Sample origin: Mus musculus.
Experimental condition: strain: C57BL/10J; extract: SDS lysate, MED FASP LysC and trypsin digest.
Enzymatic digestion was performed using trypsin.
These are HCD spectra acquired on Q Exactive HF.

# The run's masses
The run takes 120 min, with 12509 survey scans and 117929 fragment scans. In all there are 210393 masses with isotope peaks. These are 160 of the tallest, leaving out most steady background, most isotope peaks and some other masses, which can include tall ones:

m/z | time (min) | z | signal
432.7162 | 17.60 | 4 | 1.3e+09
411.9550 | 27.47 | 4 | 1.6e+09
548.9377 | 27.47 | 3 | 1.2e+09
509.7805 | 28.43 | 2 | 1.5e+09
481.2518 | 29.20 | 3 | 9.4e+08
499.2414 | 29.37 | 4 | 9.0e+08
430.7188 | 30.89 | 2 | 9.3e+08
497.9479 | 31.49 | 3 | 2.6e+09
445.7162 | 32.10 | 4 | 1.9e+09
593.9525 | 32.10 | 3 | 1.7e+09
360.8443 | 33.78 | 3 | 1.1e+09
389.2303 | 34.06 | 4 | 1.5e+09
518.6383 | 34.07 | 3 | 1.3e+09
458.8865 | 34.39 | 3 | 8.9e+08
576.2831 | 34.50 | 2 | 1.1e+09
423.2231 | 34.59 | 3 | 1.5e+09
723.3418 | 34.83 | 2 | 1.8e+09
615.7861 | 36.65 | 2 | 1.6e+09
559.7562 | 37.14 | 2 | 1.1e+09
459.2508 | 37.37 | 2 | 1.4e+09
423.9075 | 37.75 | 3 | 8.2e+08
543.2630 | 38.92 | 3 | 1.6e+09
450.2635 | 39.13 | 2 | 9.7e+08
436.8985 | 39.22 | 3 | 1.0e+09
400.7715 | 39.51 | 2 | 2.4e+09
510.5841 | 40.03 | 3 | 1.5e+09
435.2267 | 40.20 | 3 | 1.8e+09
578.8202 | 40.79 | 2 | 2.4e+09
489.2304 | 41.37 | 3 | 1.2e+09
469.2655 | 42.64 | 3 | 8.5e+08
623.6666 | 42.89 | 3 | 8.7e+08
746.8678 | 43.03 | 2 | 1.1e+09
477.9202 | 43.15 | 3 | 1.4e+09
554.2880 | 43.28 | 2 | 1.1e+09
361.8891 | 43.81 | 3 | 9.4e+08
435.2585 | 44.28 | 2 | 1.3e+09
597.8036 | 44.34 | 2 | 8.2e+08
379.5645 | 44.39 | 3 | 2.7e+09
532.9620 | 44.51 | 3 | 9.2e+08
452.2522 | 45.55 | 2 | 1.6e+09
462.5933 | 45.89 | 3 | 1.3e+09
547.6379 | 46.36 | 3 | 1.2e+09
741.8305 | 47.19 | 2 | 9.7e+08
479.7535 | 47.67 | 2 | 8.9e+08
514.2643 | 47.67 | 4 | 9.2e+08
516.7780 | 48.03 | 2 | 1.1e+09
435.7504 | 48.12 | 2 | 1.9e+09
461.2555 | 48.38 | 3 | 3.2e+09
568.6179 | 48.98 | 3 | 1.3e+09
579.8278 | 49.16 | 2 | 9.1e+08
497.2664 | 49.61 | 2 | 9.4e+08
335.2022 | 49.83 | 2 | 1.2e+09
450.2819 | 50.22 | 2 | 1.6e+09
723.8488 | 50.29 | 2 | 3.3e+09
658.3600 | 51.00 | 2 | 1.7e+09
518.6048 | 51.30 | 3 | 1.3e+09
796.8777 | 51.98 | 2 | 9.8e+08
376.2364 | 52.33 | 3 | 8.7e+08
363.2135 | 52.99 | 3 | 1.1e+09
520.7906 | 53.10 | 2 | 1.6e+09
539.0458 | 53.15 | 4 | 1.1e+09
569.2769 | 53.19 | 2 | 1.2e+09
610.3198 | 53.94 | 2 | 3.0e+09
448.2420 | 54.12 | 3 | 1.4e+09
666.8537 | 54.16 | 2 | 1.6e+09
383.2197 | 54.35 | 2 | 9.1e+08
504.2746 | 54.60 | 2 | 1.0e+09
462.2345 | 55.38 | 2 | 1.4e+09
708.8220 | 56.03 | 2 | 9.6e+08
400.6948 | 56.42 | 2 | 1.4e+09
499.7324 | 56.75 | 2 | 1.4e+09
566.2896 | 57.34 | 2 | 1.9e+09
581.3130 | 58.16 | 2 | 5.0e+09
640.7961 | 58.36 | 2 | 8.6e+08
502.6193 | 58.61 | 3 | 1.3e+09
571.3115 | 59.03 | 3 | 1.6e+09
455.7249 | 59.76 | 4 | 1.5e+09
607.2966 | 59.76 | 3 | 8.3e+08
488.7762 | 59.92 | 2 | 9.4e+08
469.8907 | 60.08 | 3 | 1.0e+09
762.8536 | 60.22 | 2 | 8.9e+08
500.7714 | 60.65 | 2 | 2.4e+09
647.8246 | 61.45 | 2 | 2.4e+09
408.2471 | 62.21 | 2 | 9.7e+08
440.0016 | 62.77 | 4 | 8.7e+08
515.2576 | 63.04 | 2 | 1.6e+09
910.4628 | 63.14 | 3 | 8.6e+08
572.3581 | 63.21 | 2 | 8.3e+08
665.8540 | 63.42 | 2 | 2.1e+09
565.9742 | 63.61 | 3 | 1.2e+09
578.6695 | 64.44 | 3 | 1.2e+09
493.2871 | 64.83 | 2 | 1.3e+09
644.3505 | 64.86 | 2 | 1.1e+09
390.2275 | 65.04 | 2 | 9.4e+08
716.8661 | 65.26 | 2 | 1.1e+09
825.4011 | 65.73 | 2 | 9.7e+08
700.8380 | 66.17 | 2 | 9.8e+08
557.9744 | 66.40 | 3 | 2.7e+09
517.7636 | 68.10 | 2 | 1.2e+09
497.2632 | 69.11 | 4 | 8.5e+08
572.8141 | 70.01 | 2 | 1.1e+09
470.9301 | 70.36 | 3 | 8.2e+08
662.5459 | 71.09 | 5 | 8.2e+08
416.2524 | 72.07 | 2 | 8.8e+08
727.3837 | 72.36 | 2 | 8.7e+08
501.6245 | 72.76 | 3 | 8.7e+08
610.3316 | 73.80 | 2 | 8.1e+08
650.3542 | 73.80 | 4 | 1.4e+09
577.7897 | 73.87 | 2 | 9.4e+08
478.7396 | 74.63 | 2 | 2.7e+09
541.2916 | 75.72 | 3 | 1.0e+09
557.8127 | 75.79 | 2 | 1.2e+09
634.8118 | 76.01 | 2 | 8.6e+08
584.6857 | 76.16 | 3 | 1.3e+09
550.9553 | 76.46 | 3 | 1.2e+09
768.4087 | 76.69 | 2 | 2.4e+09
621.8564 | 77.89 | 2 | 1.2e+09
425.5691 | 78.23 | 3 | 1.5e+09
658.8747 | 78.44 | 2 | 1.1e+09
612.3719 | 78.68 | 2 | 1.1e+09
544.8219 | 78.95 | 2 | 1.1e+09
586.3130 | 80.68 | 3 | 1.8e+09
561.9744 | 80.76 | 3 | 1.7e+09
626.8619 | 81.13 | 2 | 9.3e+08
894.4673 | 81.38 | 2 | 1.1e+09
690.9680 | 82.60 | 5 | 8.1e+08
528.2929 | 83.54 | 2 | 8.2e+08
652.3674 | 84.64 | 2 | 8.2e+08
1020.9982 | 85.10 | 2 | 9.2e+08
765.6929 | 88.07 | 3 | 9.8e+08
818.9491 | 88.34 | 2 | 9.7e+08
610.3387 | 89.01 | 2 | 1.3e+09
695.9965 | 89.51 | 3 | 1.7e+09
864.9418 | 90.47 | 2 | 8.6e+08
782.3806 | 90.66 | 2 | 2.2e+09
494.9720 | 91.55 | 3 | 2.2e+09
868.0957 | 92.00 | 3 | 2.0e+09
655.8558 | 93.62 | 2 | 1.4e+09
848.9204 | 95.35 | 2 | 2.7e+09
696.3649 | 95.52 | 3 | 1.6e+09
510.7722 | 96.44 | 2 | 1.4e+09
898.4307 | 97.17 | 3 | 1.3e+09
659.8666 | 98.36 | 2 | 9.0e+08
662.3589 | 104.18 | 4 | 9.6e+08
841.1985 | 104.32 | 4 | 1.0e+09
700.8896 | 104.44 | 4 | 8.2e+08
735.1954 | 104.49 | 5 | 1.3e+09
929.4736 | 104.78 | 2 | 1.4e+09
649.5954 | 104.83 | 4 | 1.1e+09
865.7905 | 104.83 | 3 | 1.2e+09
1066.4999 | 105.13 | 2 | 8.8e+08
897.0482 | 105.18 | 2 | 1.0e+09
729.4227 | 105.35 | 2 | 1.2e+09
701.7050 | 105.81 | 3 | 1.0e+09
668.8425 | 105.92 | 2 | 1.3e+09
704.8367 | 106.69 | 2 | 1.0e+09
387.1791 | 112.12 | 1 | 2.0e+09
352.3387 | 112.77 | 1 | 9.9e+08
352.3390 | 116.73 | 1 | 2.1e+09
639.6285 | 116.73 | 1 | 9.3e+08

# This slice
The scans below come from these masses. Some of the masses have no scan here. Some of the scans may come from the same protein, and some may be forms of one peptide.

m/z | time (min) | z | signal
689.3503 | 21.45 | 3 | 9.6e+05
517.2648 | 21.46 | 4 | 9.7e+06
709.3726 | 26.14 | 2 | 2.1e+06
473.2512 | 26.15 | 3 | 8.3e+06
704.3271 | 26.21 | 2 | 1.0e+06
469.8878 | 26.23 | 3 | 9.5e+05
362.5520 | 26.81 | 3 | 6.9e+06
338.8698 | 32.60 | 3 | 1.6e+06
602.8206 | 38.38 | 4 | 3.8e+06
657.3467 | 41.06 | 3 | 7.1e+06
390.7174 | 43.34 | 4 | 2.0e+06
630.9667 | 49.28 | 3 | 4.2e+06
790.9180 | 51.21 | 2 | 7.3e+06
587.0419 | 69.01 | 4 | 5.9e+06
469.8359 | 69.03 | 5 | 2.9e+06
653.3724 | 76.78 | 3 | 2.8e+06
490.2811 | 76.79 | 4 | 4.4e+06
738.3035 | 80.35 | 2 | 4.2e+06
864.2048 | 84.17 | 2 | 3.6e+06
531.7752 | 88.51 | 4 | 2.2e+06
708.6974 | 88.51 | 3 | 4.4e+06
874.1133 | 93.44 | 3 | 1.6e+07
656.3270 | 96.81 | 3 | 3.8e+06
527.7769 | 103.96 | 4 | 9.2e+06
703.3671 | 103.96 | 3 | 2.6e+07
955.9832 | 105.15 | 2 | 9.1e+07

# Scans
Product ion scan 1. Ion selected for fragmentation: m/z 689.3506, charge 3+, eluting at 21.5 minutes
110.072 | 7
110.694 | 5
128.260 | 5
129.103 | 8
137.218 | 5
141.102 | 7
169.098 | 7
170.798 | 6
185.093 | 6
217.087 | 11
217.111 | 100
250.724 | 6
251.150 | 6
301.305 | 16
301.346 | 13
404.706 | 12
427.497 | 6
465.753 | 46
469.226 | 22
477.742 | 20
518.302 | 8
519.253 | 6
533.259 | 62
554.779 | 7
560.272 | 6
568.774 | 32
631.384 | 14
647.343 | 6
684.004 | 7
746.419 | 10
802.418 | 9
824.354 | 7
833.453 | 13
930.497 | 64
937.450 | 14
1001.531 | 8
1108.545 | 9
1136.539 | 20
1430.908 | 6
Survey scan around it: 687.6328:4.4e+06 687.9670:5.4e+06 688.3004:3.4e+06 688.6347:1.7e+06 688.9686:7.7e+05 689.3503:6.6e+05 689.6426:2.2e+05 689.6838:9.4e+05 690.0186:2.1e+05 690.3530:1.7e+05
Putative peptide: HLRDQSAEQAPSDLSQRK (prob. 99%)
Source protein: Deubiquitinating protein VCPIP1 (Vcpip1, Q8CDG3)
Peak labels:
m/z 110.072: immonium H
m/z 129.103: y1-H2O
m/z 141.102: internal AP-CO
m/z 169.098: internal AP
m/z 185.093: internal PS
m/z 251.150: b2
m/z 404.706: b7 2+
m/z 465.753: y8 2+
m/z 469.226: b8 2+
m/z 518.302: y4
m/z 533.259: b9 2+
m/z 560.272: b10-NH3 2+
m/z 568.774: b10 2+
m/z 631.384: y5
m/z 746.419: y6
m/z 833.453: y7
m/z 930.497: y8
m/z 937.450: b8
m/z 1001.531: y9
m/z 1108.545: a10
m/z 1136.539: b10

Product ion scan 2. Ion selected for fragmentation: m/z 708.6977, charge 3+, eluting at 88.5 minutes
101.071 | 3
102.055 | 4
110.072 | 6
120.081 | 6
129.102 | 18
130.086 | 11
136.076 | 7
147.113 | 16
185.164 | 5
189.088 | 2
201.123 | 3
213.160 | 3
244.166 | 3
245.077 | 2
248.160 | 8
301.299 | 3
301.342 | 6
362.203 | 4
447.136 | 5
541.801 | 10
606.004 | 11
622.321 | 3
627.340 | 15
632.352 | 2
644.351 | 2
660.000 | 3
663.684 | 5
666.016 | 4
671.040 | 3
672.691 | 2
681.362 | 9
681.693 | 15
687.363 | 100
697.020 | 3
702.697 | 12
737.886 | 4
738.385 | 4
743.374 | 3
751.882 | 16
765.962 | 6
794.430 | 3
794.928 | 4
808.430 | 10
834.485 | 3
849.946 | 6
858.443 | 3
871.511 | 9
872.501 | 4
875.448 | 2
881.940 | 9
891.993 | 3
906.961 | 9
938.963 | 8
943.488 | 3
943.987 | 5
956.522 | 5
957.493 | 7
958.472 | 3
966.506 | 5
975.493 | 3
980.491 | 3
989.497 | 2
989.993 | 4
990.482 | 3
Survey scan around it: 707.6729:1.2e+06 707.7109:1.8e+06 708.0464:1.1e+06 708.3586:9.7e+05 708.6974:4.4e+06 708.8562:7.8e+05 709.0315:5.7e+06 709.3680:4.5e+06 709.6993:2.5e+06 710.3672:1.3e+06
Putative peptide: EDLARLLRDYQELM[Oxidation]NTK (prob. 99%)
Source protein: Keratin, type II cytoskeletal 1 (KRT1, P04264, Homo sapiens) (or a close relative), a common contaminant
Peak labels:
m/z 101.071: immonium Q
m/z 102.055: a1
m/z 129.102: y1-H2O
m/z 130.086: y1-NH3
m/z 136.076: immonium Y
m/z 147.113: y1
m/z 245.077: b2
m/z 248.160: y2
m/z 362.203: y3
m/z 541.801: b9 2+
m/z 622.321: y5
m/z 627.340: y15 3+
m/z 681.362: b6-NH3
m/z 687.363: b11 2+
m/z 702.697: parent-H2O 3+
m/z 743.374: b12-NH3 2+
m/z 751.882: b12 2+
m/z 808.430: b13 2+
m/z 875.448: y14-NH3 2+
m/z 881.940: b14 2+
m/z 938.963: b15 2+
m/z 980.491: b16-H2O 2+
m/z 989.497: b16 2+
m/z 989.993: b16 2+ iso1

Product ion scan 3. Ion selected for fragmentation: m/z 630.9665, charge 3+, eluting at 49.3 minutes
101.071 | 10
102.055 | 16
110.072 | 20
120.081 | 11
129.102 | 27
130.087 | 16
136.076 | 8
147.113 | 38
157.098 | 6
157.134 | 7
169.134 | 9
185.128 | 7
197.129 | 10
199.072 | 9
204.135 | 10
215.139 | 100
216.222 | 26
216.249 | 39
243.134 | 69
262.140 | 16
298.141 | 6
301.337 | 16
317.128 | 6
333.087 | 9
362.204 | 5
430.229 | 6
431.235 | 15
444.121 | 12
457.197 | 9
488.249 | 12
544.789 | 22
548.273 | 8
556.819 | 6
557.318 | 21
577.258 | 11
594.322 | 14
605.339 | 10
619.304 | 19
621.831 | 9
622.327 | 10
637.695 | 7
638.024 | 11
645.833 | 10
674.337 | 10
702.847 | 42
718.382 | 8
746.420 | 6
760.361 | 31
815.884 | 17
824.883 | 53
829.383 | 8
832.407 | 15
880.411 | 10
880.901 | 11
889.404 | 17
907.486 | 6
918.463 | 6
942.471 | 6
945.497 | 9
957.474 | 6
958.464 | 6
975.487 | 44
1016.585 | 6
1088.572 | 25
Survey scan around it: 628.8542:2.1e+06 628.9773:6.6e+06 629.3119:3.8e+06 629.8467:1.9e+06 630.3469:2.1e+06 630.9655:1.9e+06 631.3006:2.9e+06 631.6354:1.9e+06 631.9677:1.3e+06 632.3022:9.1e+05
Putative peptide: LEEDGGCVIGGDRSLQDK (prob. 99%)
Source protein: Deubiquitinating protein VCPIP1 (Vcpip1, Q8CDG3)
Peak labels:
m/z 101.071: immonium Q
m/z 102.055: immonium E
m/z 129.102: y1-H2O
m/z 130.087: y1-NH3
m/z 147.113: y1
m/z 215.139: a2
m/z 243.134: b2
m/z 262.140: y2
m/z 317.128: internal GGCV
m/z 333.087: internal DGGC
m/z 488.249: y9 2+
m/z 544.789: y10 2+
m/z 594.322: y11 2+
m/z 645.833: y12 2+
m/z 674.337: y13 2+
m/z 702.847: y14 2+
m/z 746.420: y6
m/z 760.361: y15 2+
m/z 815.884: y16-H2O 2+
m/z 824.883: y16 2+
m/z 889.404: y17 2+
m/z 918.463: y8
m/z 957.474: y9-H2O
m/z 958.464: y9-NH3
m/z 975.487: y9
m/z 1088.572: y10

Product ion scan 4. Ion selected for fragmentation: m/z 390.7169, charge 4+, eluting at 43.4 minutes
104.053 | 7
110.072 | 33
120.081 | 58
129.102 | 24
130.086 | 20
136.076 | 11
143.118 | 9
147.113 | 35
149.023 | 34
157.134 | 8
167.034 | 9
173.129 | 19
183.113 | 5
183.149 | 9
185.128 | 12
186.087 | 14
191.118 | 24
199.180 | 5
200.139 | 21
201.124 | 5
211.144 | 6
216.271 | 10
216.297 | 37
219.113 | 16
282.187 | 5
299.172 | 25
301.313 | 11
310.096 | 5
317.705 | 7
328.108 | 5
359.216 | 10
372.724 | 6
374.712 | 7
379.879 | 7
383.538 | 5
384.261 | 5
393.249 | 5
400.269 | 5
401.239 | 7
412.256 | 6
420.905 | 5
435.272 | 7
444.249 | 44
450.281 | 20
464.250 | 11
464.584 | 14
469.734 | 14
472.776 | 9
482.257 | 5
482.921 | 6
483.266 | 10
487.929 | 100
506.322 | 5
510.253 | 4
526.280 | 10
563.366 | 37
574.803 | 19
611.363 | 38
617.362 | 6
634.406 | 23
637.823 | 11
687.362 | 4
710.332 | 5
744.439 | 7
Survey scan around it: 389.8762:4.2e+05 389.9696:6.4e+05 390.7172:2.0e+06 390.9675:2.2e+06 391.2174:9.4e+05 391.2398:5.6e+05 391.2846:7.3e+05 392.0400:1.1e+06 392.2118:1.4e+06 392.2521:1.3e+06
Putative peptide: IANLPLCSHPNPRK (prob. 99%)
Source protein: Spermidine synthase (Srm, Q64674)
Peak labels:
m/z 110.072: immonium H
m/z 129.102: y1-H2O
m/z 130.086: y1-NH3
m/z 147.113: y1
m/z 157.134: a2
m/z 185.128: b2
m/z 299.172: b3
m/z 310.096: internal CSH-H2O
m/z 328.108: internal CSH
m/z 374.712: y6 2+
m/z 383.538: y10 3+
m/z 384.261: a4
m/z 400.269: y3
m/z 412.256: b4
m/z 469.734: y8 2+
m/z 482.921: y13 3+
m/z 526.280: y9 2+
m/z 574.803: y10 2+
m/z 611.363: y5

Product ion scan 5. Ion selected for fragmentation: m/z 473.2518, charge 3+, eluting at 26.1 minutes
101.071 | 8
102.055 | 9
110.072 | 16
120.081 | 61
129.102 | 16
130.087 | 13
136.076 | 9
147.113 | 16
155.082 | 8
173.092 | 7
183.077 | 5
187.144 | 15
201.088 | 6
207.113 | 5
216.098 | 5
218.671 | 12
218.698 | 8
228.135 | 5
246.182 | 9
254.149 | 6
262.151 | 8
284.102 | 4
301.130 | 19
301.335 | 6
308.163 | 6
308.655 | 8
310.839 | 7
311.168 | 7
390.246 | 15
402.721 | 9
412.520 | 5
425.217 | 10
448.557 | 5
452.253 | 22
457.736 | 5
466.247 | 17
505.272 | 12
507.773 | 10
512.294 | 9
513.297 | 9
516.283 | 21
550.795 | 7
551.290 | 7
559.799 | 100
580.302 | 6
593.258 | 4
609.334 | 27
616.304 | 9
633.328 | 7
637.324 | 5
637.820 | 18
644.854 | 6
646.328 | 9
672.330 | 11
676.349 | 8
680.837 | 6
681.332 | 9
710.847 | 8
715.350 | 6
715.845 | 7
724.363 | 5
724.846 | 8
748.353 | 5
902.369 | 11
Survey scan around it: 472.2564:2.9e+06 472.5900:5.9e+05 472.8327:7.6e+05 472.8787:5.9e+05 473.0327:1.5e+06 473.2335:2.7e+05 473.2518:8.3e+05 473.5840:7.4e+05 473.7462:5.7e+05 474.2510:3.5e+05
Putative peptide: EAVSQVRAEATTR (prob. 99%)
Source protein: Deubiquitinating protein VCPIP1 (Vcpip1, Q8CDG3)
Peak labels:
m/z 101.071: immonium Q
m/z 102.055: a1
m/z 173.092: a2
m/z 183.077: b2-H2O
m/z 201.088: b2
m/z 402.721: y7 2+
m/z 452.253: y8 2+
m/z 507.773: y9-NH3 2+
m/z 516.283: y9 2+
m/z 550.795: y10-H2O 2+
m/z 551.290: y10-NH3 2+
m/z 559.799: y10 2+
m/z 609.334: y11 2+
m/z 644.854: y12 2+

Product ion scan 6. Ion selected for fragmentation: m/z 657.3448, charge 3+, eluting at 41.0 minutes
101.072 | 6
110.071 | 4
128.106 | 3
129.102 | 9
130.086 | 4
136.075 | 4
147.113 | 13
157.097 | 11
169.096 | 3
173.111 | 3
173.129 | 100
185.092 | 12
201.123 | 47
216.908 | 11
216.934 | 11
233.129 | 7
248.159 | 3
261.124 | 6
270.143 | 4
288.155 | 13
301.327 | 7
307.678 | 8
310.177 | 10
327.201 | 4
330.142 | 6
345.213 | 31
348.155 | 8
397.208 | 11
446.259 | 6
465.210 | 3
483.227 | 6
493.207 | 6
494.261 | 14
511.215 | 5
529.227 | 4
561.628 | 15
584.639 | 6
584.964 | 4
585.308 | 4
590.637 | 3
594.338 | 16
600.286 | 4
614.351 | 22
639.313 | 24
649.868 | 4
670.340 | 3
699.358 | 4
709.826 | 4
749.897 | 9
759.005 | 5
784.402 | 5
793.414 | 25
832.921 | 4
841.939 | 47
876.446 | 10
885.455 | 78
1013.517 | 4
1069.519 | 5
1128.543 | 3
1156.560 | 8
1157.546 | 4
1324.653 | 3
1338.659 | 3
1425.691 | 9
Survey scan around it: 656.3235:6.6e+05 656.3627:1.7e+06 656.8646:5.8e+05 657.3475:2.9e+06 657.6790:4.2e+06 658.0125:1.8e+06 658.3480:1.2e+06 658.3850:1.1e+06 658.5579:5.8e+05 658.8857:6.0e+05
Putative peptide: TVSPSTIRDGPSSAPATPTK (prob. 99%)
Source protein: Deubiquitinating protein VCPIP1 (Vcpip1, Q8CDG3)
Peak labels:
m/z 129.102: y1-H2O
m/z 130.086: y1-NH3
m/z 147.113: y1
m/z 157.097: internal SP-CO
m/z 169.096: internal AP
m/z 173.111: y3 2+
m/z 173.129: a2
m/z 185.092: internal SP
m/z 201.123: b2
m/z 248.159: y2
m/z 270.143: b3-H2O
m/z 288.155: b3
m/z 307.678: y6 2+
m/z 327.201: y3-H2O
m/z 345.213: y3
m/z 446.259: y4
m/z 561.628: y17 3+
m/z 590.637: y18 3+
m/z 614.351: y6
m/z 749.897: y15 2+
m/z 784.402: y16-H2O 2+
m/z 793.414: y16 2+
m/z 841.939: y17 2+
m/z 876.446: y18-H2O 2+
m/z 885.455: y18 2+
m/z 1013.517: y11
m/z 1128.543: y12
m/z 1338.659: b14-H2O

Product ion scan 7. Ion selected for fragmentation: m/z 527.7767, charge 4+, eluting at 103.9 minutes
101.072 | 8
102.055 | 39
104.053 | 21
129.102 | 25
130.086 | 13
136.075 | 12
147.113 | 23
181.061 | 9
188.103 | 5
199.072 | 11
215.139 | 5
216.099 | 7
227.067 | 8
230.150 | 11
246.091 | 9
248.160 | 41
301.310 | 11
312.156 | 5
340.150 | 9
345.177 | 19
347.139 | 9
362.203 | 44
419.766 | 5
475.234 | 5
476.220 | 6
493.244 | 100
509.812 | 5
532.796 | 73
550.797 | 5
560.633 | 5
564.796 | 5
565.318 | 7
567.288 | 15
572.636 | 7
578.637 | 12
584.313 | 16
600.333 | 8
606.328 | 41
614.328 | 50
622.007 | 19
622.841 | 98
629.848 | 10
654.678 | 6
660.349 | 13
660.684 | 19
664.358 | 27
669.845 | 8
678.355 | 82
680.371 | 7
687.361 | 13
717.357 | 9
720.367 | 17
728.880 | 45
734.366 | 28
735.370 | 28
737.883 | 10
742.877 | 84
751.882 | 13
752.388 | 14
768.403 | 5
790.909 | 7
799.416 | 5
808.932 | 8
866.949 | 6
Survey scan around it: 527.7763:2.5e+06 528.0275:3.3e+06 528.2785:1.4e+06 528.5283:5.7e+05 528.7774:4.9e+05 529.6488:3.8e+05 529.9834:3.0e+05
Compared with scan 2, this peptide measures about 15.99 Da lighter. The peaks in common include scan 2's b11 2+, b12 2+, y1, y2 and y3. Shifted by that mass, divided by the ion's charge: that scan's y5 to 606.328, y15 3+ to 622.007.
Putative peptide: EDLARLLRDYQELMNTK (prob. 99%)
Source protein: Keratin, type II cytoskeletal 1 (KRT1, P04264, Homo sapiens) (or a close relative), a common contaminant
Peak labels:
m/z 101.072: immonium Q
m/z 102.055: a1
m/z 104.053: immonium M
m/z 129.102: y1-H2O
m/z 130.086: y1-NH3
m/z 136.075: immonium Y
m/z 147.113: y1
m/z 188.103: internal NT-CO
m/z 216.099: internal NT
m/z 227.067: b2-H2O
m/z 230.150: y2-H2O
m/z 246.091: internal MN
m/z 248.160: y2
m/z 340.150: b3-H2O
m/z 345.177: y3-NH3
m/z 347.139: internal MNT
m/z 362.203: y3
m/z 475.234: y4-H2O
m/z 476.220: y4-NH3
m/z 493.244: y4
m/z 532.796: b9-H2O 2+
m/z 560.633: y13 3+
m/z 567.288: b5-H2O
m/z 584.313: y14 3+
m/z 606.328: y5
m/z 614.328: b10-H2O 2+
m/z 622.007: y15 3+
m/z 660.349: y16 3+
m/z 660.684: y16 3+ iso1
m/z 678.355: b11-H2O 2+
m/z 680.371: b6-H2O
m/z 687.361: b11 2+
m/z 717.357: y6-H2O
m/z 735.370: y6
m/z 742.877: b12-H2O 2+
m/z 751.882: b12 2+
m/z 752.388: b12 2+ iso1
m/z 799.416: b13-H2O 2+

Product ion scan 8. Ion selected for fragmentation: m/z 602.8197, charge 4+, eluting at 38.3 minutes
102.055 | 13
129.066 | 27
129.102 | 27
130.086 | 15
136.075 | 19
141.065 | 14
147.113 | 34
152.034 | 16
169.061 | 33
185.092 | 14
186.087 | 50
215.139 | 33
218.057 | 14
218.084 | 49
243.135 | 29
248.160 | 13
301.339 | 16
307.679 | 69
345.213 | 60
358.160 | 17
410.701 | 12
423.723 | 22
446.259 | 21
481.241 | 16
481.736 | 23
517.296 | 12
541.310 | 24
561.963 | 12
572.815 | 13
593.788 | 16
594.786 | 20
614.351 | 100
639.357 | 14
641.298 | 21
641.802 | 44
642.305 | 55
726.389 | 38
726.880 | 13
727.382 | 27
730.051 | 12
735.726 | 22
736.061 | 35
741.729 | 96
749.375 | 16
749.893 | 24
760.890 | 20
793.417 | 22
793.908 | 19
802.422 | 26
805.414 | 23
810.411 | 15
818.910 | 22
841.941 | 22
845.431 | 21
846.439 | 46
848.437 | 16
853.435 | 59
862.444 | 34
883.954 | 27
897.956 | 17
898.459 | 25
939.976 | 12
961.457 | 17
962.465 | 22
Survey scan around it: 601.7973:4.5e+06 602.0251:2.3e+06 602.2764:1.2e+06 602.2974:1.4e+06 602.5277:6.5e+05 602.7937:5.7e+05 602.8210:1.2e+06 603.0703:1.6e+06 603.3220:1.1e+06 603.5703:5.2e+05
Relative to scan 6, this peptide measures about 438.24 Da heavier. The peaks in common include that scan's y2, y3, y4, y6, y6 2+, y15 2+, y16 2+ and y17 2+. Moved by the same mass: that scan's b2 to 639.357 (b6 here), b3 to 726.389 (b7 here).
Putative peptide: GQPRTVSPSTIRDGPSSAPATPTK (prob. 99%)
Source protein: Deubiquitinating protein VCPIP1 (Vcpip1, Q8CDG3)
Peak labels:
m/z 129.102: y1-H2O
m/z 130.086: y1-NH3
m/z 147.113: y1
m/z 169.061: b2-NH3
m/z 185.092: internal SP
m/z 186.087: b2
m/z 215.139: internal TI
m/z 248.160: y2
m/z 307.679: y6 2+
m/z 345.213: y3
m/z 446.259: y4
m/z 517.296: y5
m/z 541.310: internal PRTVS
m/z 614.351: y6
m/z 639.357: b6
m/z 726.389: b7
m/z 726.880: b14 2+
m/z 741.729: y22 3+
m/z 749.893: y15 2+
m/z 793.417: y16 2+
m/z 810.411: b16-NH3 2+
m/z 841.941: y17 2+
m/z 853.435: b17-H2O 2+
m/z 862.444: b17 2+
m/z 897.956: b18 2+
m/z 898.459: b18 2+ iso1

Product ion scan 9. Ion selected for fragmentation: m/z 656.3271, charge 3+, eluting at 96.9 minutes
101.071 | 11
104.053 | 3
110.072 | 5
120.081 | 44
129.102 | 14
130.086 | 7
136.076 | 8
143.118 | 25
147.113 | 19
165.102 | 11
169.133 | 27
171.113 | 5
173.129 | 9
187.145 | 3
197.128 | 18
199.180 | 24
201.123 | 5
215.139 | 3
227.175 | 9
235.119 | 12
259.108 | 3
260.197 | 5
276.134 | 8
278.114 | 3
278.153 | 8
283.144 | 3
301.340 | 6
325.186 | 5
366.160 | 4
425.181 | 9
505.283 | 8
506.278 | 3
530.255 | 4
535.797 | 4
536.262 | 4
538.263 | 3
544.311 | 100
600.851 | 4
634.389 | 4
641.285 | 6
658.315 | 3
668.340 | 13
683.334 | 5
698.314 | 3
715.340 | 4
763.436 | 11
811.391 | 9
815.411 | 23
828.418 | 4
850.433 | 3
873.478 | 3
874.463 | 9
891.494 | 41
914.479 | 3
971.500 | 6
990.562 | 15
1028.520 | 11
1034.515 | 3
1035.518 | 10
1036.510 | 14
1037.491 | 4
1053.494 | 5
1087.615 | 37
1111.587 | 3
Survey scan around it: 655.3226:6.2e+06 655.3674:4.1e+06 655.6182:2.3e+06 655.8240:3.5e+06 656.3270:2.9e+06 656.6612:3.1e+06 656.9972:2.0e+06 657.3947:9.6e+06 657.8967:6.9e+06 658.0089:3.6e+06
Putative peptide: GLPHMFQQGGVFYNIMK (prob. 99%)
Source protein: Deubiquitinating protein VCPIP1 (Vcpip1, Q8CDG3)
Peak labels:
m/z 101.071: immonium Q
m/z 104.053: immonium M
m/z 110.072: immonium H
m/z 120.081: immonium F
m/z 129.102: y1-H2O
m/z 130.086: y1-NH3
m/z 136.076: immonium Y
m/z 143.118: a2
m/z 147.113: y1
m/z 171.113: b2
m/z 278.153: y2
m/z 366.160: internal PHM
m/z 425.181: internal FYN
m/z 505.283: y4
m/z 536.262: b5
m/z 538.263: internal FYNI
m/z 641.285: internal PHMFQ
m/z 668.340: y5
m/z 683.334: b6
m/z 811.391: b7
m/z 815.411: y6
m/z 914.479: y7
m/z 971.500: y8
m/z 1028.520: y9
m/z 1053.494: b10

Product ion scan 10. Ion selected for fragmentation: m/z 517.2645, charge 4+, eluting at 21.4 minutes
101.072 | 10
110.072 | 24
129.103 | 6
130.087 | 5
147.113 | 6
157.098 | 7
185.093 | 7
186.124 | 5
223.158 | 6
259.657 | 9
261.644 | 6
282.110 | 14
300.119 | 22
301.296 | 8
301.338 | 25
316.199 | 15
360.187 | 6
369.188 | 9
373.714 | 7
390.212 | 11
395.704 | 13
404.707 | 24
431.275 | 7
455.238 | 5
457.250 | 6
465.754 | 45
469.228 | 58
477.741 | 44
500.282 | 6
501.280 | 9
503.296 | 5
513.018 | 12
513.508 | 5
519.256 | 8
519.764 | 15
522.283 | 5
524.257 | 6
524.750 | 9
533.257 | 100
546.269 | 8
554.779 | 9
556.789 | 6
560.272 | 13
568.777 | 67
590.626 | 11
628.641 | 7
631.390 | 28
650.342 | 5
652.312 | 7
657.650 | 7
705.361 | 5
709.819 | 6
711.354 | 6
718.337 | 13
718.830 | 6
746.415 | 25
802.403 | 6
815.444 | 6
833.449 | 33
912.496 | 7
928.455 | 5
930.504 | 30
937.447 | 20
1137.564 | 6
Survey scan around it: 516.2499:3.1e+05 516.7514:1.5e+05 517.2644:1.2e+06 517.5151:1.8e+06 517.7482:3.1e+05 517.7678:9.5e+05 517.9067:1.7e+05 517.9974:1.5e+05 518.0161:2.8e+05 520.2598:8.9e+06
The same neutral mass as scan 1, at another charge and at about the same time. Recurring here: that scan's b8 2+, b9 2+, b10 2+, y5, y6, y7, y8 and y8 2+.
Putative peptide: HLRDQSAEQAPSDLSQRK (prob. 99%)
Source protein: Deubiquitinating protein VCPIP1 (Vcpip1, Q8CDG3)
Peak labels:
m/z 101.072: immonium Q
m/z 110.072: immonium H
m/z 129.103: y1-H2O
m/z 130.087: y1-NH3
m/z 147.113: y1
m/z 157.098: internal PS-CO
m/z 185.093: internal PS
m/z 223.158: a2
m/z 259.657: y4 2+
m/z 261.644: b4 2+
m/z 282.110: internal PSD-H2O
m/z 300.119: internal PSD
m/z 316.199: y5 2+
m/z 360.187: b6-H2O 2+
m/z 369.188: b6 2+
m/z 373.714: y6 2+
m/z 395.704: b7-H2O 2+
m/z 404.707: b7 2+
m/z 431.275: y3
m/z 465.754: y8 2+
m/z 469.228: b8 2+
m/z 501.280: y9 2+
m/z 522.283: b4
m/z 524.257: b9-H2O 2+
m/z 524.750: b9-NH3 2+
m/z 533.257: b9 2+
m/z 556.789: y10-NH3 2+
m/z 560.272: b10-NH3 2+
m/z 568.777: b10 2+
m/z 631.390: y5
m/z 650.342: b5
m/z 652.312: b12-NH3 2+
m/z 709.819: b13-NH3 2+
m/z 718.337: b13 2+
m/z 746.415: y6
m/z 815.444: y7-H2O
m/z 833.449: y7
m/z 912.496: y8-H2O
m/z 930.504: y8
m/z 937.447: b8

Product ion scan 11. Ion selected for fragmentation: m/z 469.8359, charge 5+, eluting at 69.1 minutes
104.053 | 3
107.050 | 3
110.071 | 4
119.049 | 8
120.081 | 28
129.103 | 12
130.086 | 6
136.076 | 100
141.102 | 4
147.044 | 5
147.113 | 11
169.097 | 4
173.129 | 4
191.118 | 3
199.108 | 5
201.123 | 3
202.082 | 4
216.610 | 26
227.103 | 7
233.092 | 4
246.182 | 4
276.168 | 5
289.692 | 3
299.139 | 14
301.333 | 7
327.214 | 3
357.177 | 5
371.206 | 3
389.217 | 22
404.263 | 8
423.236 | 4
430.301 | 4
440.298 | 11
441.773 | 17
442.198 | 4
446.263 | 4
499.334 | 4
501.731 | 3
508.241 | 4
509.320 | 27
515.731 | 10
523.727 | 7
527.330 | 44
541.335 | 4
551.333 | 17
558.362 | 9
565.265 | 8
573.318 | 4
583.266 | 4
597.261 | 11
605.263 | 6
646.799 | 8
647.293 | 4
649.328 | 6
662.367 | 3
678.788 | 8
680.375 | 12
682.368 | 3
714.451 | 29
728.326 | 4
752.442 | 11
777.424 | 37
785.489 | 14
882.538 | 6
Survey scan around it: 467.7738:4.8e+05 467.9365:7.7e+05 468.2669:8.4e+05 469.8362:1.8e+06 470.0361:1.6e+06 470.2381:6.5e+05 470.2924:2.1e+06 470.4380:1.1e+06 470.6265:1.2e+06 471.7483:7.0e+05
Putative peptide: YYNSDMHRAAFVLPEFTRK (prob. 90%)
Source protein: Spermidine synthase (Srm, Q64674)
Peak labels:
m/z 104.053: immonium M
m/z 110.071: immonium H
m/z 120.081: immonium F
m/z 129.103: y1-H2O
m/z 130.086: y1-NH3
m/z 136.076: immonium Y
m/z 147.113: y1
m/z 199.108: internal PE-CO
m/z 202.082: internal NS
m/z 227.103: internal PE
m/z 276.168: y4 2+
m/z 299.139: a2
m/z 389.217: y6 2+
m/z 404.263: y3
m/z 551.333: y4
m/z 605.263: b10 2+
m/z 662.367: y5-H2O
m/z 678.788: b11 2+
m/z 680.375: y5
m/z 728.326: b12 2+
m/z 777.424: y6

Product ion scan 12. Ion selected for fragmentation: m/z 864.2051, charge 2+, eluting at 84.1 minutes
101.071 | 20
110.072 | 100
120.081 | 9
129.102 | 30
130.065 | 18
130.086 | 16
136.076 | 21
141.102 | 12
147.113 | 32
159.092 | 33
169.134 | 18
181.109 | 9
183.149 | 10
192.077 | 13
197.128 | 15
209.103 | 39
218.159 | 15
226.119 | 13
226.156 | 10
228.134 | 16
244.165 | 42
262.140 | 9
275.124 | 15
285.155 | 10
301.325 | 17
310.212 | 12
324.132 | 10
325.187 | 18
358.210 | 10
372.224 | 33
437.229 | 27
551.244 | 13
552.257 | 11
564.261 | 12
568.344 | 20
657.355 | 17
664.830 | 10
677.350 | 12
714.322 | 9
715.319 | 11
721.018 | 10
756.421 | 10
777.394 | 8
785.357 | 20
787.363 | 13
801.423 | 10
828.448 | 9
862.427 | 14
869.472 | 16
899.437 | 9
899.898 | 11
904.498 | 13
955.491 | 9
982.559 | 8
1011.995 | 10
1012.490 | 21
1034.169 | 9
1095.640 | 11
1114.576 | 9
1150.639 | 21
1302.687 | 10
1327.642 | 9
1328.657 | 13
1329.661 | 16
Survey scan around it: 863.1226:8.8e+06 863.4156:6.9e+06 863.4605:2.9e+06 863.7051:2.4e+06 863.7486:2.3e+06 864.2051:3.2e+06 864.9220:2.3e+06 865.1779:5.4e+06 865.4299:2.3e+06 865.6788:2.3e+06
Putative peptide: unknown
Some peaks fit a peptide that may have been co-isolated: IWHHTFYNELRVAPEEHPVLLTEAPLNPK, charge 4, m/z 863.45; its peaks: y1 147.113, y2 244.165, y3 358.210, b3 437.229, y5 568.344, y8 869.472, y9 982.559, y10 1095.640

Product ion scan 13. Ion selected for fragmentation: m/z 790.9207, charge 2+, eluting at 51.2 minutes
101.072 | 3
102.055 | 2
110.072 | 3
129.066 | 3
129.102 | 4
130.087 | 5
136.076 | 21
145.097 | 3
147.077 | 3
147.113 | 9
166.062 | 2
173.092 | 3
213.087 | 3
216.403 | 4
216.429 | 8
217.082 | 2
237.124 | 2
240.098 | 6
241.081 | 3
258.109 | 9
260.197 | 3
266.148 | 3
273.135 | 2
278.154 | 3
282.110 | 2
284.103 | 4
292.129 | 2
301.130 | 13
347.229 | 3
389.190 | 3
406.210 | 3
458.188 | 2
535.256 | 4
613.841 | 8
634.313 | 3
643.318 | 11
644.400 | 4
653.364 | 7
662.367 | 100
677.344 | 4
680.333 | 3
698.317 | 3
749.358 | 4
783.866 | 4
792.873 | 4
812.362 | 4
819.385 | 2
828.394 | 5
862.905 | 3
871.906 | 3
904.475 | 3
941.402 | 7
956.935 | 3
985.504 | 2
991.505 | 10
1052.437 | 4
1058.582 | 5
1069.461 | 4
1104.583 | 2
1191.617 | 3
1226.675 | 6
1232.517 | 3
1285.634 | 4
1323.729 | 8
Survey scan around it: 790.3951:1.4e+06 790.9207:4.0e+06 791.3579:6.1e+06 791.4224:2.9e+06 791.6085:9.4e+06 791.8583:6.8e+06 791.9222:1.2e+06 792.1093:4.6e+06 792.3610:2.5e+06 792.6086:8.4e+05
Putative peptide: EQPPAGTANAPTVSIK (prob. 90%)
Source protein: Gamma-aminobutyric acid receptor subunit alpha-5 (Gabra5, Q8BHJ7)
Peak labels:
m/z 101.072: immonium Q
m/z 102.055: a1
m/z 129.066: internal AG
m/z 129.102: y1-H2O
m/z 130.087: y1-NH3
m/z 147.113: y1
m/z 240.098: b2-H2O
m/z 241.081: b2-NH3
m/z 258.109: b2
m/z 260.197: y2
m/z 266.148: internal PPA
m/z 347.229: y3
m/z 613.841: y13 2+
m/z 644.400: y6
m/z 653.364: y14-H2O 2+
m/z 662.367: y14 2+
m/z 1058.582: y11
m/z 1226.675: y13
m/z 1323.729: y14
Apparently also in the isolation window: TASESISNLSEAGSVK, charge 2, m/z 790.39; its peaks: b2 173.092, y7 677.344, y9 904.475, y10 991.505, y12 1191.617

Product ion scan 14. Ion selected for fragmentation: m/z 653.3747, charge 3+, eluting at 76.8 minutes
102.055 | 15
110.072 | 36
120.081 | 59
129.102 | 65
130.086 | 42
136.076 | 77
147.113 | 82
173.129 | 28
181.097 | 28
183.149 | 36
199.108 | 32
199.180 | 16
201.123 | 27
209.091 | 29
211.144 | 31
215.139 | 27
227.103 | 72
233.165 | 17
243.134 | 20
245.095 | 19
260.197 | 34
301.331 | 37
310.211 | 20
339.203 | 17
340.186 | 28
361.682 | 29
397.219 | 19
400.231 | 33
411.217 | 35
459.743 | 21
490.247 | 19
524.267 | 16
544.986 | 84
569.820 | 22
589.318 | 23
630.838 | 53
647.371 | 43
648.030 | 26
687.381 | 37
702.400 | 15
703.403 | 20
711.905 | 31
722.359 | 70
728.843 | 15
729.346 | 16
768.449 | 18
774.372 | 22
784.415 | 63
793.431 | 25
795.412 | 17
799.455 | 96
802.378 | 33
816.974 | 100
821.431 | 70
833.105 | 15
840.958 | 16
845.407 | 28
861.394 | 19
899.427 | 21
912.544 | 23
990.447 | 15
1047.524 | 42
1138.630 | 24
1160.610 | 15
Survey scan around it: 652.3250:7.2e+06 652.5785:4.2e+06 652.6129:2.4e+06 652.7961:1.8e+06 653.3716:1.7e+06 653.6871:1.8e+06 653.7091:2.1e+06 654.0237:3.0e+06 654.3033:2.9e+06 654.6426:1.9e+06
Putative peptide: EPVPLQHGDRITIEILK (prob. 90%)
Source protein: Deubiquitinating protein VCPIP1 (Vcpip1, Q8CDG3)
Peak labels:
m/z 102.055: a1
m/z 110.072: immonium H
m/z 129.102: y1-H2O
m/z 130.086: y1-NH3
m/z 147.113: y1
m/z 199.108: a2
m/z 209.091: b2-H2O
m/z 227.103: b2
m/z 260.197: y2
m/z 310.211: internal VPL
m/z 339.203: internal PLQ
m/z 544.986: y14 3+
m/z 647.371: parent-H2O 3+
m/z 711.905: y12 2+
m/z 768.449: y13 2+
m/z 784.415: b14-H2O 2+
m/z 816.974: y14 2+
m/z 840.958: b15-H2O 2+
Apparently also in the isolation window: GHRIEEVPELPLVVEDK, charge 3, m/z 653.69; its peaks: y5 589.318, y6 702.400, b6 722.359, y7 799.455, b7 821.431, y8 912.544, b9 1047.524, y10 1138.630, b10 1160.610

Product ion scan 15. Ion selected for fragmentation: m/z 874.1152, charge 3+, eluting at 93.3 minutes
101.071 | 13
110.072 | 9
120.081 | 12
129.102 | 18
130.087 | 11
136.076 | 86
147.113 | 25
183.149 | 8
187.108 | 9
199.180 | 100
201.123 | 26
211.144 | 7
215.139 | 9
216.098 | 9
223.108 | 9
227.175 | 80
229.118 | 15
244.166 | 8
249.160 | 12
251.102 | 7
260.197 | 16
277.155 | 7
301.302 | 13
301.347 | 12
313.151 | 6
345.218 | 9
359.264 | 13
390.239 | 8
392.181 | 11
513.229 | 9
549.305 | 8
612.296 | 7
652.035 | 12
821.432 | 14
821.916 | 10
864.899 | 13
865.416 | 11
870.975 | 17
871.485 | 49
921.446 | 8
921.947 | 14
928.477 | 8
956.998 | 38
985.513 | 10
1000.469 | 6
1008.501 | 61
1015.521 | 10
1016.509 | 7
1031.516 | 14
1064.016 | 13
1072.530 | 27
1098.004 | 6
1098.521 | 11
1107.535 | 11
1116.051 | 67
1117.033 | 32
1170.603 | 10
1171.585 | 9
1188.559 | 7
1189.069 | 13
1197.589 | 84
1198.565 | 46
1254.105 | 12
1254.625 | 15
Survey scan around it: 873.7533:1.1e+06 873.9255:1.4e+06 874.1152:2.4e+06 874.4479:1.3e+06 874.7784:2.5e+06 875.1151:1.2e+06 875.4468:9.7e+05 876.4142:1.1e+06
Putative peptide: ILYSQCGDVMRALGQNPTNAEVLK (prob. 99%)
Source protein: Myosin light polypeptide 6 (Myl6, Q60605)
Peak labels:
m/z 101.071: immonium Q
m/z 129.102: y1-H2O
m/z 130.087: y1-NH3
m/z 136.076: immonium Y
m/z 147.113: y1
m/z 199.180: a2
m/z 201.123: internal EV-CO
m/z 216.098: internal SQ
m/z 223.108: internal YS-CO
m/z 227.175: b2
m/z 229.118: internal EV
m/z 249.160: internal LY-CO
m/z 251.102: internal YS
m/z 260.197: y2
m/z 277.155: internal LY
m/z 313.151: internal NPT
m/z 359.264: y3
m/z 390.239: b3
m/z 513.229: internal PTNAE
m/z 612.296: internal PTNAEV
m/z 821.432: y15 2+
m/z 870.975: y16 2+
m/z 871.485: y8
m/z 928.477: y17 2+
m/z 956.998: y18 2+
m/z 985.513: y9
m/z 1008.501: y19 2+
m/z 1064.016: y20-NH3 2+
m/z 1072.530: y20 2+
m/z 1107.535: y21-NH3 2+
m/z 1116.051: y21 2+
m/z 1170.603: y11
m/z 1188.559: y22-H2O 2+
m/z 1189.069: y22-NH3 2+
m/z 1197.589: y22 2+
m/z 1254.105: y23 2+

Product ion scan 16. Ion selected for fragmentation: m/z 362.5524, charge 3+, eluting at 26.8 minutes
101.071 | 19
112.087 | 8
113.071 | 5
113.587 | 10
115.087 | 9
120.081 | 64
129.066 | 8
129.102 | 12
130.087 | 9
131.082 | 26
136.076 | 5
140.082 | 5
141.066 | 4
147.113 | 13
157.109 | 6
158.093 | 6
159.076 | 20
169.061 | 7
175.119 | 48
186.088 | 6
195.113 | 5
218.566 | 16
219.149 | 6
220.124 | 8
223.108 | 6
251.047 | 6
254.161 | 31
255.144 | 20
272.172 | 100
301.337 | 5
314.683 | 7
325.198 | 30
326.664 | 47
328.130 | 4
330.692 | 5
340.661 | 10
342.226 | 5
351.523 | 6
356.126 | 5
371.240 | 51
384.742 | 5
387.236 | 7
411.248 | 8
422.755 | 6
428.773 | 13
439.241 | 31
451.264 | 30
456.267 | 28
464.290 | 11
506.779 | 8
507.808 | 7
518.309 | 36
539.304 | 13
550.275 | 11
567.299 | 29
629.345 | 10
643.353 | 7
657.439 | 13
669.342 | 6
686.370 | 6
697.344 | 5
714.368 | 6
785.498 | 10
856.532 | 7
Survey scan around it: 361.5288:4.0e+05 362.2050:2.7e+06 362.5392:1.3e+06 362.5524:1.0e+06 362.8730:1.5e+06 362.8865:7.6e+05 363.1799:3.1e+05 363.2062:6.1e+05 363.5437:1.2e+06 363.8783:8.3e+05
Putative peptide: ASAAQLRIQK (prob. 90%)
Source protein: NEDD8-conjugating enzyme Ubc12 (Ube2m, P61082)
Peak labels:
m/z 101.071: immonium Q
m/z 112.087: immonium R-NH3
m/z 129.102: y1-H2O
m/z 130.087: y1-NH3
m/z 131.082: a2
m/z 141.066: b2-H2O
m/z 147.113: y1
m/z 159.076: b2
m/z 384.742: y6-NH3 2+
m/z 428.773: y7 2+
m/z 464.290: y8 2+
m/z 507.808: y9 2+
m/z 657.439: y5
m/z 785.498: y6
m/z 856.532: y7
Apparently also in the isolation window: RPANQFVPR, charge 3, m/z 362.21; its peaks: y1 175.119, b2 254.161, y2 272.172, b3 325.198, y3 371.240, b4 439.241, y4 518.309, b5 567.299, b6 714.368

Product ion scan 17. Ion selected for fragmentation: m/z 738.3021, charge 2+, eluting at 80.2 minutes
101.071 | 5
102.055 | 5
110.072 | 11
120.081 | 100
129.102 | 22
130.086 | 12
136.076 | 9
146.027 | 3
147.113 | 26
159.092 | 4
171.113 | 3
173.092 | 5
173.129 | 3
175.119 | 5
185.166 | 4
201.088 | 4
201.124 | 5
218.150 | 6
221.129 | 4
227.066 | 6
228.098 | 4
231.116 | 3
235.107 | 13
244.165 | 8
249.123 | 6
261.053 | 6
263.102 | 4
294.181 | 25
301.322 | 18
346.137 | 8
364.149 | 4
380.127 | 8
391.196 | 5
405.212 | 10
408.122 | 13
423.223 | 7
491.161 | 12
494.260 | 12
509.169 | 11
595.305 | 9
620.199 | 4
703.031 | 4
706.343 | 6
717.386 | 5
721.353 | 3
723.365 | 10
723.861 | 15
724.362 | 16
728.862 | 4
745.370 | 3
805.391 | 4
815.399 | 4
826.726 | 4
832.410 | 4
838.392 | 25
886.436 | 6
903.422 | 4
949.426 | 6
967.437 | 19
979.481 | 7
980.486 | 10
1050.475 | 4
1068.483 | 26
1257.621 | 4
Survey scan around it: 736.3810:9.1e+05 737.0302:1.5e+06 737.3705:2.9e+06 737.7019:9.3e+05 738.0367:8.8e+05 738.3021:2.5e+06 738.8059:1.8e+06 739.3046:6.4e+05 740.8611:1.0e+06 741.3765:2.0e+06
Putative peptide: [Acetyl]-CDFTEDQTAEFK (prob. 99%)
Source protein: Myosin light polypeptide 6 (Myl6, Q60605)
Peak labels:
m/z 101.071: immonium Q
m/z 102.055: immonium E
m/z 120.081: immonium F
m/z 129.102: y1-H2O
m/z 130.086: y1-NH3
m/z 146.027: b1
m/z 147.113: y1
m/z 173.092: internal TA
m/z 201.088: internal AE
m/z 221.129: internal FT-CO
m/z 235.107: internal DF-CO
m/z 249.123: internal FT
m/z 261.053: b2
m/z 263.102: internal DF
m/z 294.181: y2
m/z 346.137: internal DFT-H2O
m/z 364.149: internal DFT
m/z 380.127: a3
m/z 405.212: y3-H2O
m/z 408.122: b3
m/z 423.223: y3
m/z 491.161: b4-H2O
m/z 494.260: y4
m/z 509.169: b4
m/z 595.305: y5
m/z 620.199: b5-H2O
m/z 706.343: y6-NH3
m/z 723.365: y6
m/z 838.392: y7
m/z 949.426: y8-H2O
m/z 967.437: y8
m/z 1050.475: y9-H2O
m/z 1068.483: y9

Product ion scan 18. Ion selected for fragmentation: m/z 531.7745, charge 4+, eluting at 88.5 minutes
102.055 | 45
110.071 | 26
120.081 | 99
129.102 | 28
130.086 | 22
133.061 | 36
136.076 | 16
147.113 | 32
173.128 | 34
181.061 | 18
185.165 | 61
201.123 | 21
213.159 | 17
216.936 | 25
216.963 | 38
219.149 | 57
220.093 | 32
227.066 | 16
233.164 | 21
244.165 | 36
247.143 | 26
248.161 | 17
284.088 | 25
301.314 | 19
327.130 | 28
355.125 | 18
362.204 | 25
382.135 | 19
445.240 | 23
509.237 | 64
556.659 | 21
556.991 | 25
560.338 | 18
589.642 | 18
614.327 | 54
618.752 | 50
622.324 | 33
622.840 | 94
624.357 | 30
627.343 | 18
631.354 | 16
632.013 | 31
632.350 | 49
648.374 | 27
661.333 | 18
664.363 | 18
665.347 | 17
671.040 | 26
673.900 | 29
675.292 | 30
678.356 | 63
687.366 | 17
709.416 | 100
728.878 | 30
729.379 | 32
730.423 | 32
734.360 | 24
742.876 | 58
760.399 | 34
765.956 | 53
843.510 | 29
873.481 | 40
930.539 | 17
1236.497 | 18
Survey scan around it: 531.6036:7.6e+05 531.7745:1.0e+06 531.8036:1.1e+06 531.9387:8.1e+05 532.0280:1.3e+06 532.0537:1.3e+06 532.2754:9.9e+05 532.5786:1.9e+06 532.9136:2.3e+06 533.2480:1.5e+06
The same neutral mass as scan 2, in a different charge state and at about the same time. The peaks in common include scan 2's b11 2+, y1, y2, y3, y5 and y15 3+.
Putative peptide: EDLARLLRDYQELM[Oxidation]NTK (prob. 99%)
Source protein: Keratin, type II cytoskeletal 1 (KRT1, P04264, Homo sapiens) (or a close relative), a common contaminant
Peak labels:
m/z 102.055: a1
m/z 129.102: y1-H2O
m/z 130.086: y1-NH3
m/z 136.076: immonium Y
m/z 147.113: y1
m/z 227.066: b2-H2O
m/z 248.161: y2
m/z 362.204: y3
m/z 445.240: y4-CH4SO
m/z 509.237: y4
m/z 589.642: y14 3+
m/z 614.327: b10-H2O 2+
m/z 622.324: y5
m/z 627.343: y15 3+
m/z 678.356: b11-H2O 2+
m/z 687.366: b11 2+
m/z 742.876: b12-H2O 2+

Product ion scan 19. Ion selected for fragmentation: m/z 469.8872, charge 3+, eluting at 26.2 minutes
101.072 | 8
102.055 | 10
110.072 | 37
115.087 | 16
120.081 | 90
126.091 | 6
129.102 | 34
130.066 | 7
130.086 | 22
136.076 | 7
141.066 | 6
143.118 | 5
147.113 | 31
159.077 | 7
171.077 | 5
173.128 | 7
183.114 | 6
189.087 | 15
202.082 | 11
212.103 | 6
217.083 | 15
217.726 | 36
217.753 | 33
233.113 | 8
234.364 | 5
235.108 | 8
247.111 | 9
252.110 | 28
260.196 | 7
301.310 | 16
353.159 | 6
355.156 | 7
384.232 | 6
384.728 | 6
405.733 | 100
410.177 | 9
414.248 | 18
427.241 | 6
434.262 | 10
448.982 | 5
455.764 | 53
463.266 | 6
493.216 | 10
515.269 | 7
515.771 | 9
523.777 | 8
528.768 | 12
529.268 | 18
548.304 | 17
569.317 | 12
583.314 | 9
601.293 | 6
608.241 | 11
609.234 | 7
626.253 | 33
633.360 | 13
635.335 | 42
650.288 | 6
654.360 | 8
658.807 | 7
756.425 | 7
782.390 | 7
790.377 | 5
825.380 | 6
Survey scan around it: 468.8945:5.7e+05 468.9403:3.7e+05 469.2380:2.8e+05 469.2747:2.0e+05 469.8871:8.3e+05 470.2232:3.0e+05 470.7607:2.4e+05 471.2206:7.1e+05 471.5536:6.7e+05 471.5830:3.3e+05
Putative peptide: HNTGTDFSNSSIK (prob. 99%)
Source protein: Deubiquitinating protein VCPIP1 (Vcpip1, Q8CDG3)
Peak labels:
m/z 110.072: immonium H
m/z 120.081: immonium F
m/z 129.102: y1-H2O
m/z 130.086: y1-NH3
m/z 147.113: y1
m/z 247.111: b5-H2O 2+
m/z 252.110: b2
m/z 260.196: y2
m/z 353.159: b3
m/z 410.177: b4
m/z 434.262: y4
m/z 493.216: b5-H2O
m/z 548.304: y5
m/z 608.241: b6-H2O
m/z 609.234: b6-NH3
m/z 626.253: b6
m/z 635.335: y6

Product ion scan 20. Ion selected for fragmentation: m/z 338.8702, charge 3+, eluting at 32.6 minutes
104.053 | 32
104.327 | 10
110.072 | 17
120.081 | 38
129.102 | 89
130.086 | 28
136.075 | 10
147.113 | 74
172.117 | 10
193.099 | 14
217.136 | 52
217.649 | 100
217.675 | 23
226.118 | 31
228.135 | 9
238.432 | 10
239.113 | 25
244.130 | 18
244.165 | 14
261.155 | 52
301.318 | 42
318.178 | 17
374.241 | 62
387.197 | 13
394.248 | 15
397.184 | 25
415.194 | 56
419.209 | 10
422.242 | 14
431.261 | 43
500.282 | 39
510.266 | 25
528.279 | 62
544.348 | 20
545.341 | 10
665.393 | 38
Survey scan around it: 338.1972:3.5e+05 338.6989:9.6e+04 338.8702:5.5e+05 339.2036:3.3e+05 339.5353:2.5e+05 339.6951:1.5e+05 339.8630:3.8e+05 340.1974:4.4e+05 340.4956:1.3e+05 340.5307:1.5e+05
Putative peptide: ERELILNK (prob. 99%)
Source protein: Gamma-aminobutyric acid receptor subunit alpha-5 (Gabra5, Q8BHJ7)
Peak labels:
m/z 129.102: y1-H2O
m/z 130.086: y1-NH3
m/z 147.113: y1
m/z 244.130: y2-NH3
m/z 244.165: y4 2+
m/z 261.155: y2
m/z 374.241: y3
m/z 387.197: a3
m/z 397.184: b3-H2O
m/z 415.194: b3
m/z 500.282: a4
m/z 510.266: b4-H2O
m/z 528.279: b4

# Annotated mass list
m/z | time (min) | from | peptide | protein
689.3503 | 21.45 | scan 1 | HLRDQSAEQAPSDLSQRK | Vcpip1
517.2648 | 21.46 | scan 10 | HLRDQSAEQAPSDLSQRK | Vcpip1
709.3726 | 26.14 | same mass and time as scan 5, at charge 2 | EAVSQVRAEATTR | Vcpip1
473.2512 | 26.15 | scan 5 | EAVSQVRAEATTR | Vcpip1
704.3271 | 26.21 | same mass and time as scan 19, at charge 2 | HNTGTDFSNSSIK | Vcpip1
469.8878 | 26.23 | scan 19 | HNTGTDFSNSSIK | Vcpip1
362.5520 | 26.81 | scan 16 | ASAAQLRIQK | Ube2m
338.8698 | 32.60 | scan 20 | ERELILNK | Gabra5
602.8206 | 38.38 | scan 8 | GQPRTVSPSTIRDGPSSAPATPTK | Vcpip1
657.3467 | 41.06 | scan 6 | TVSPSTIRDGPSSAPATPTK | Vcpip1
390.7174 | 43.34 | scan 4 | IANLPLCSHPNPRK | Srm
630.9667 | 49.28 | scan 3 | LEEDGGCVIGGDRSLQDK | Vcpip1
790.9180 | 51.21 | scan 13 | EQPPAGTANAPTVSIK | Gabra5
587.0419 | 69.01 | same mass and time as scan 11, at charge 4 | YYNSDMHRAAFVLPEFTRK | Srm
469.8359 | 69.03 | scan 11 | YYNSDMHRAAFVLPEFTRK | Srm
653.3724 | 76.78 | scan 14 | EPVPLQHGDRITIEILK | Vcpip1
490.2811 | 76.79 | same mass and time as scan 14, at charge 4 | EPVPLQHGDRITIEILK | Vcpip1
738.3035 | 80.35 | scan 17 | [Acetyl]-CDFTEDQTAEFK | Myl6
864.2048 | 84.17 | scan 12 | not assigned | -
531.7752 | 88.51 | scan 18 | EDLARLLRDYQELM[Oxidation]NTK | KRT1 of Homo sapiens (or a close relative), a contaminant
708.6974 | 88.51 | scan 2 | EDLARLLRDYQELM[Oxidation]NTK | KRT1 of Homo sapiens (or a close relative), a contaminant
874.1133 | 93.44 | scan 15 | ILYSQCGDVMRALGQNPTNAEVLK | Myl6
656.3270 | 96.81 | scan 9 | GLPHMFQQGGVFYNIMK | Vcpip1
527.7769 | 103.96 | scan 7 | EDLARLLRDYQELMNTK | KRT1 of Homo sapiens (or a close relative), a contaminant
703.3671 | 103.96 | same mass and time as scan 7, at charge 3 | EDLARLLRDYQELMNTK | KRT1 of Homo sapiens (or a close relative), a contaminant
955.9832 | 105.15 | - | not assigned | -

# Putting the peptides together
- Scans 1, 3, 5, 6, 8, 9, 10, 14 and 19: 8 peptides of Deubiquitinating protein VCPIP1 (Vcpip1, Q8CDG3). These scans cover residues 390-407, 740-763, 835-851, 912-928, 980-992, 1053-1065 and 1122-1139 of its 1220 residues.
- Scans 4 and 11: 2 peptides of Spermidine synthase (Srm, Q64674). These scans cover residues 83-96 and 278-296 of its 302 residues.
- Scans 13 and 20: 2 peptides of Gamma-aminobutyric acid receptor subunit alpha-5 (Gabra5, Q8BHJ7). These scans cover residues 366-373 and 392-407 of its 463 residues.
- Scans 15 and 17: 2 peptides of Myosin light polypeptide 6 (Myl6, Q60605). These scans cover residues 2-13 and 27-50 of its 151 residues.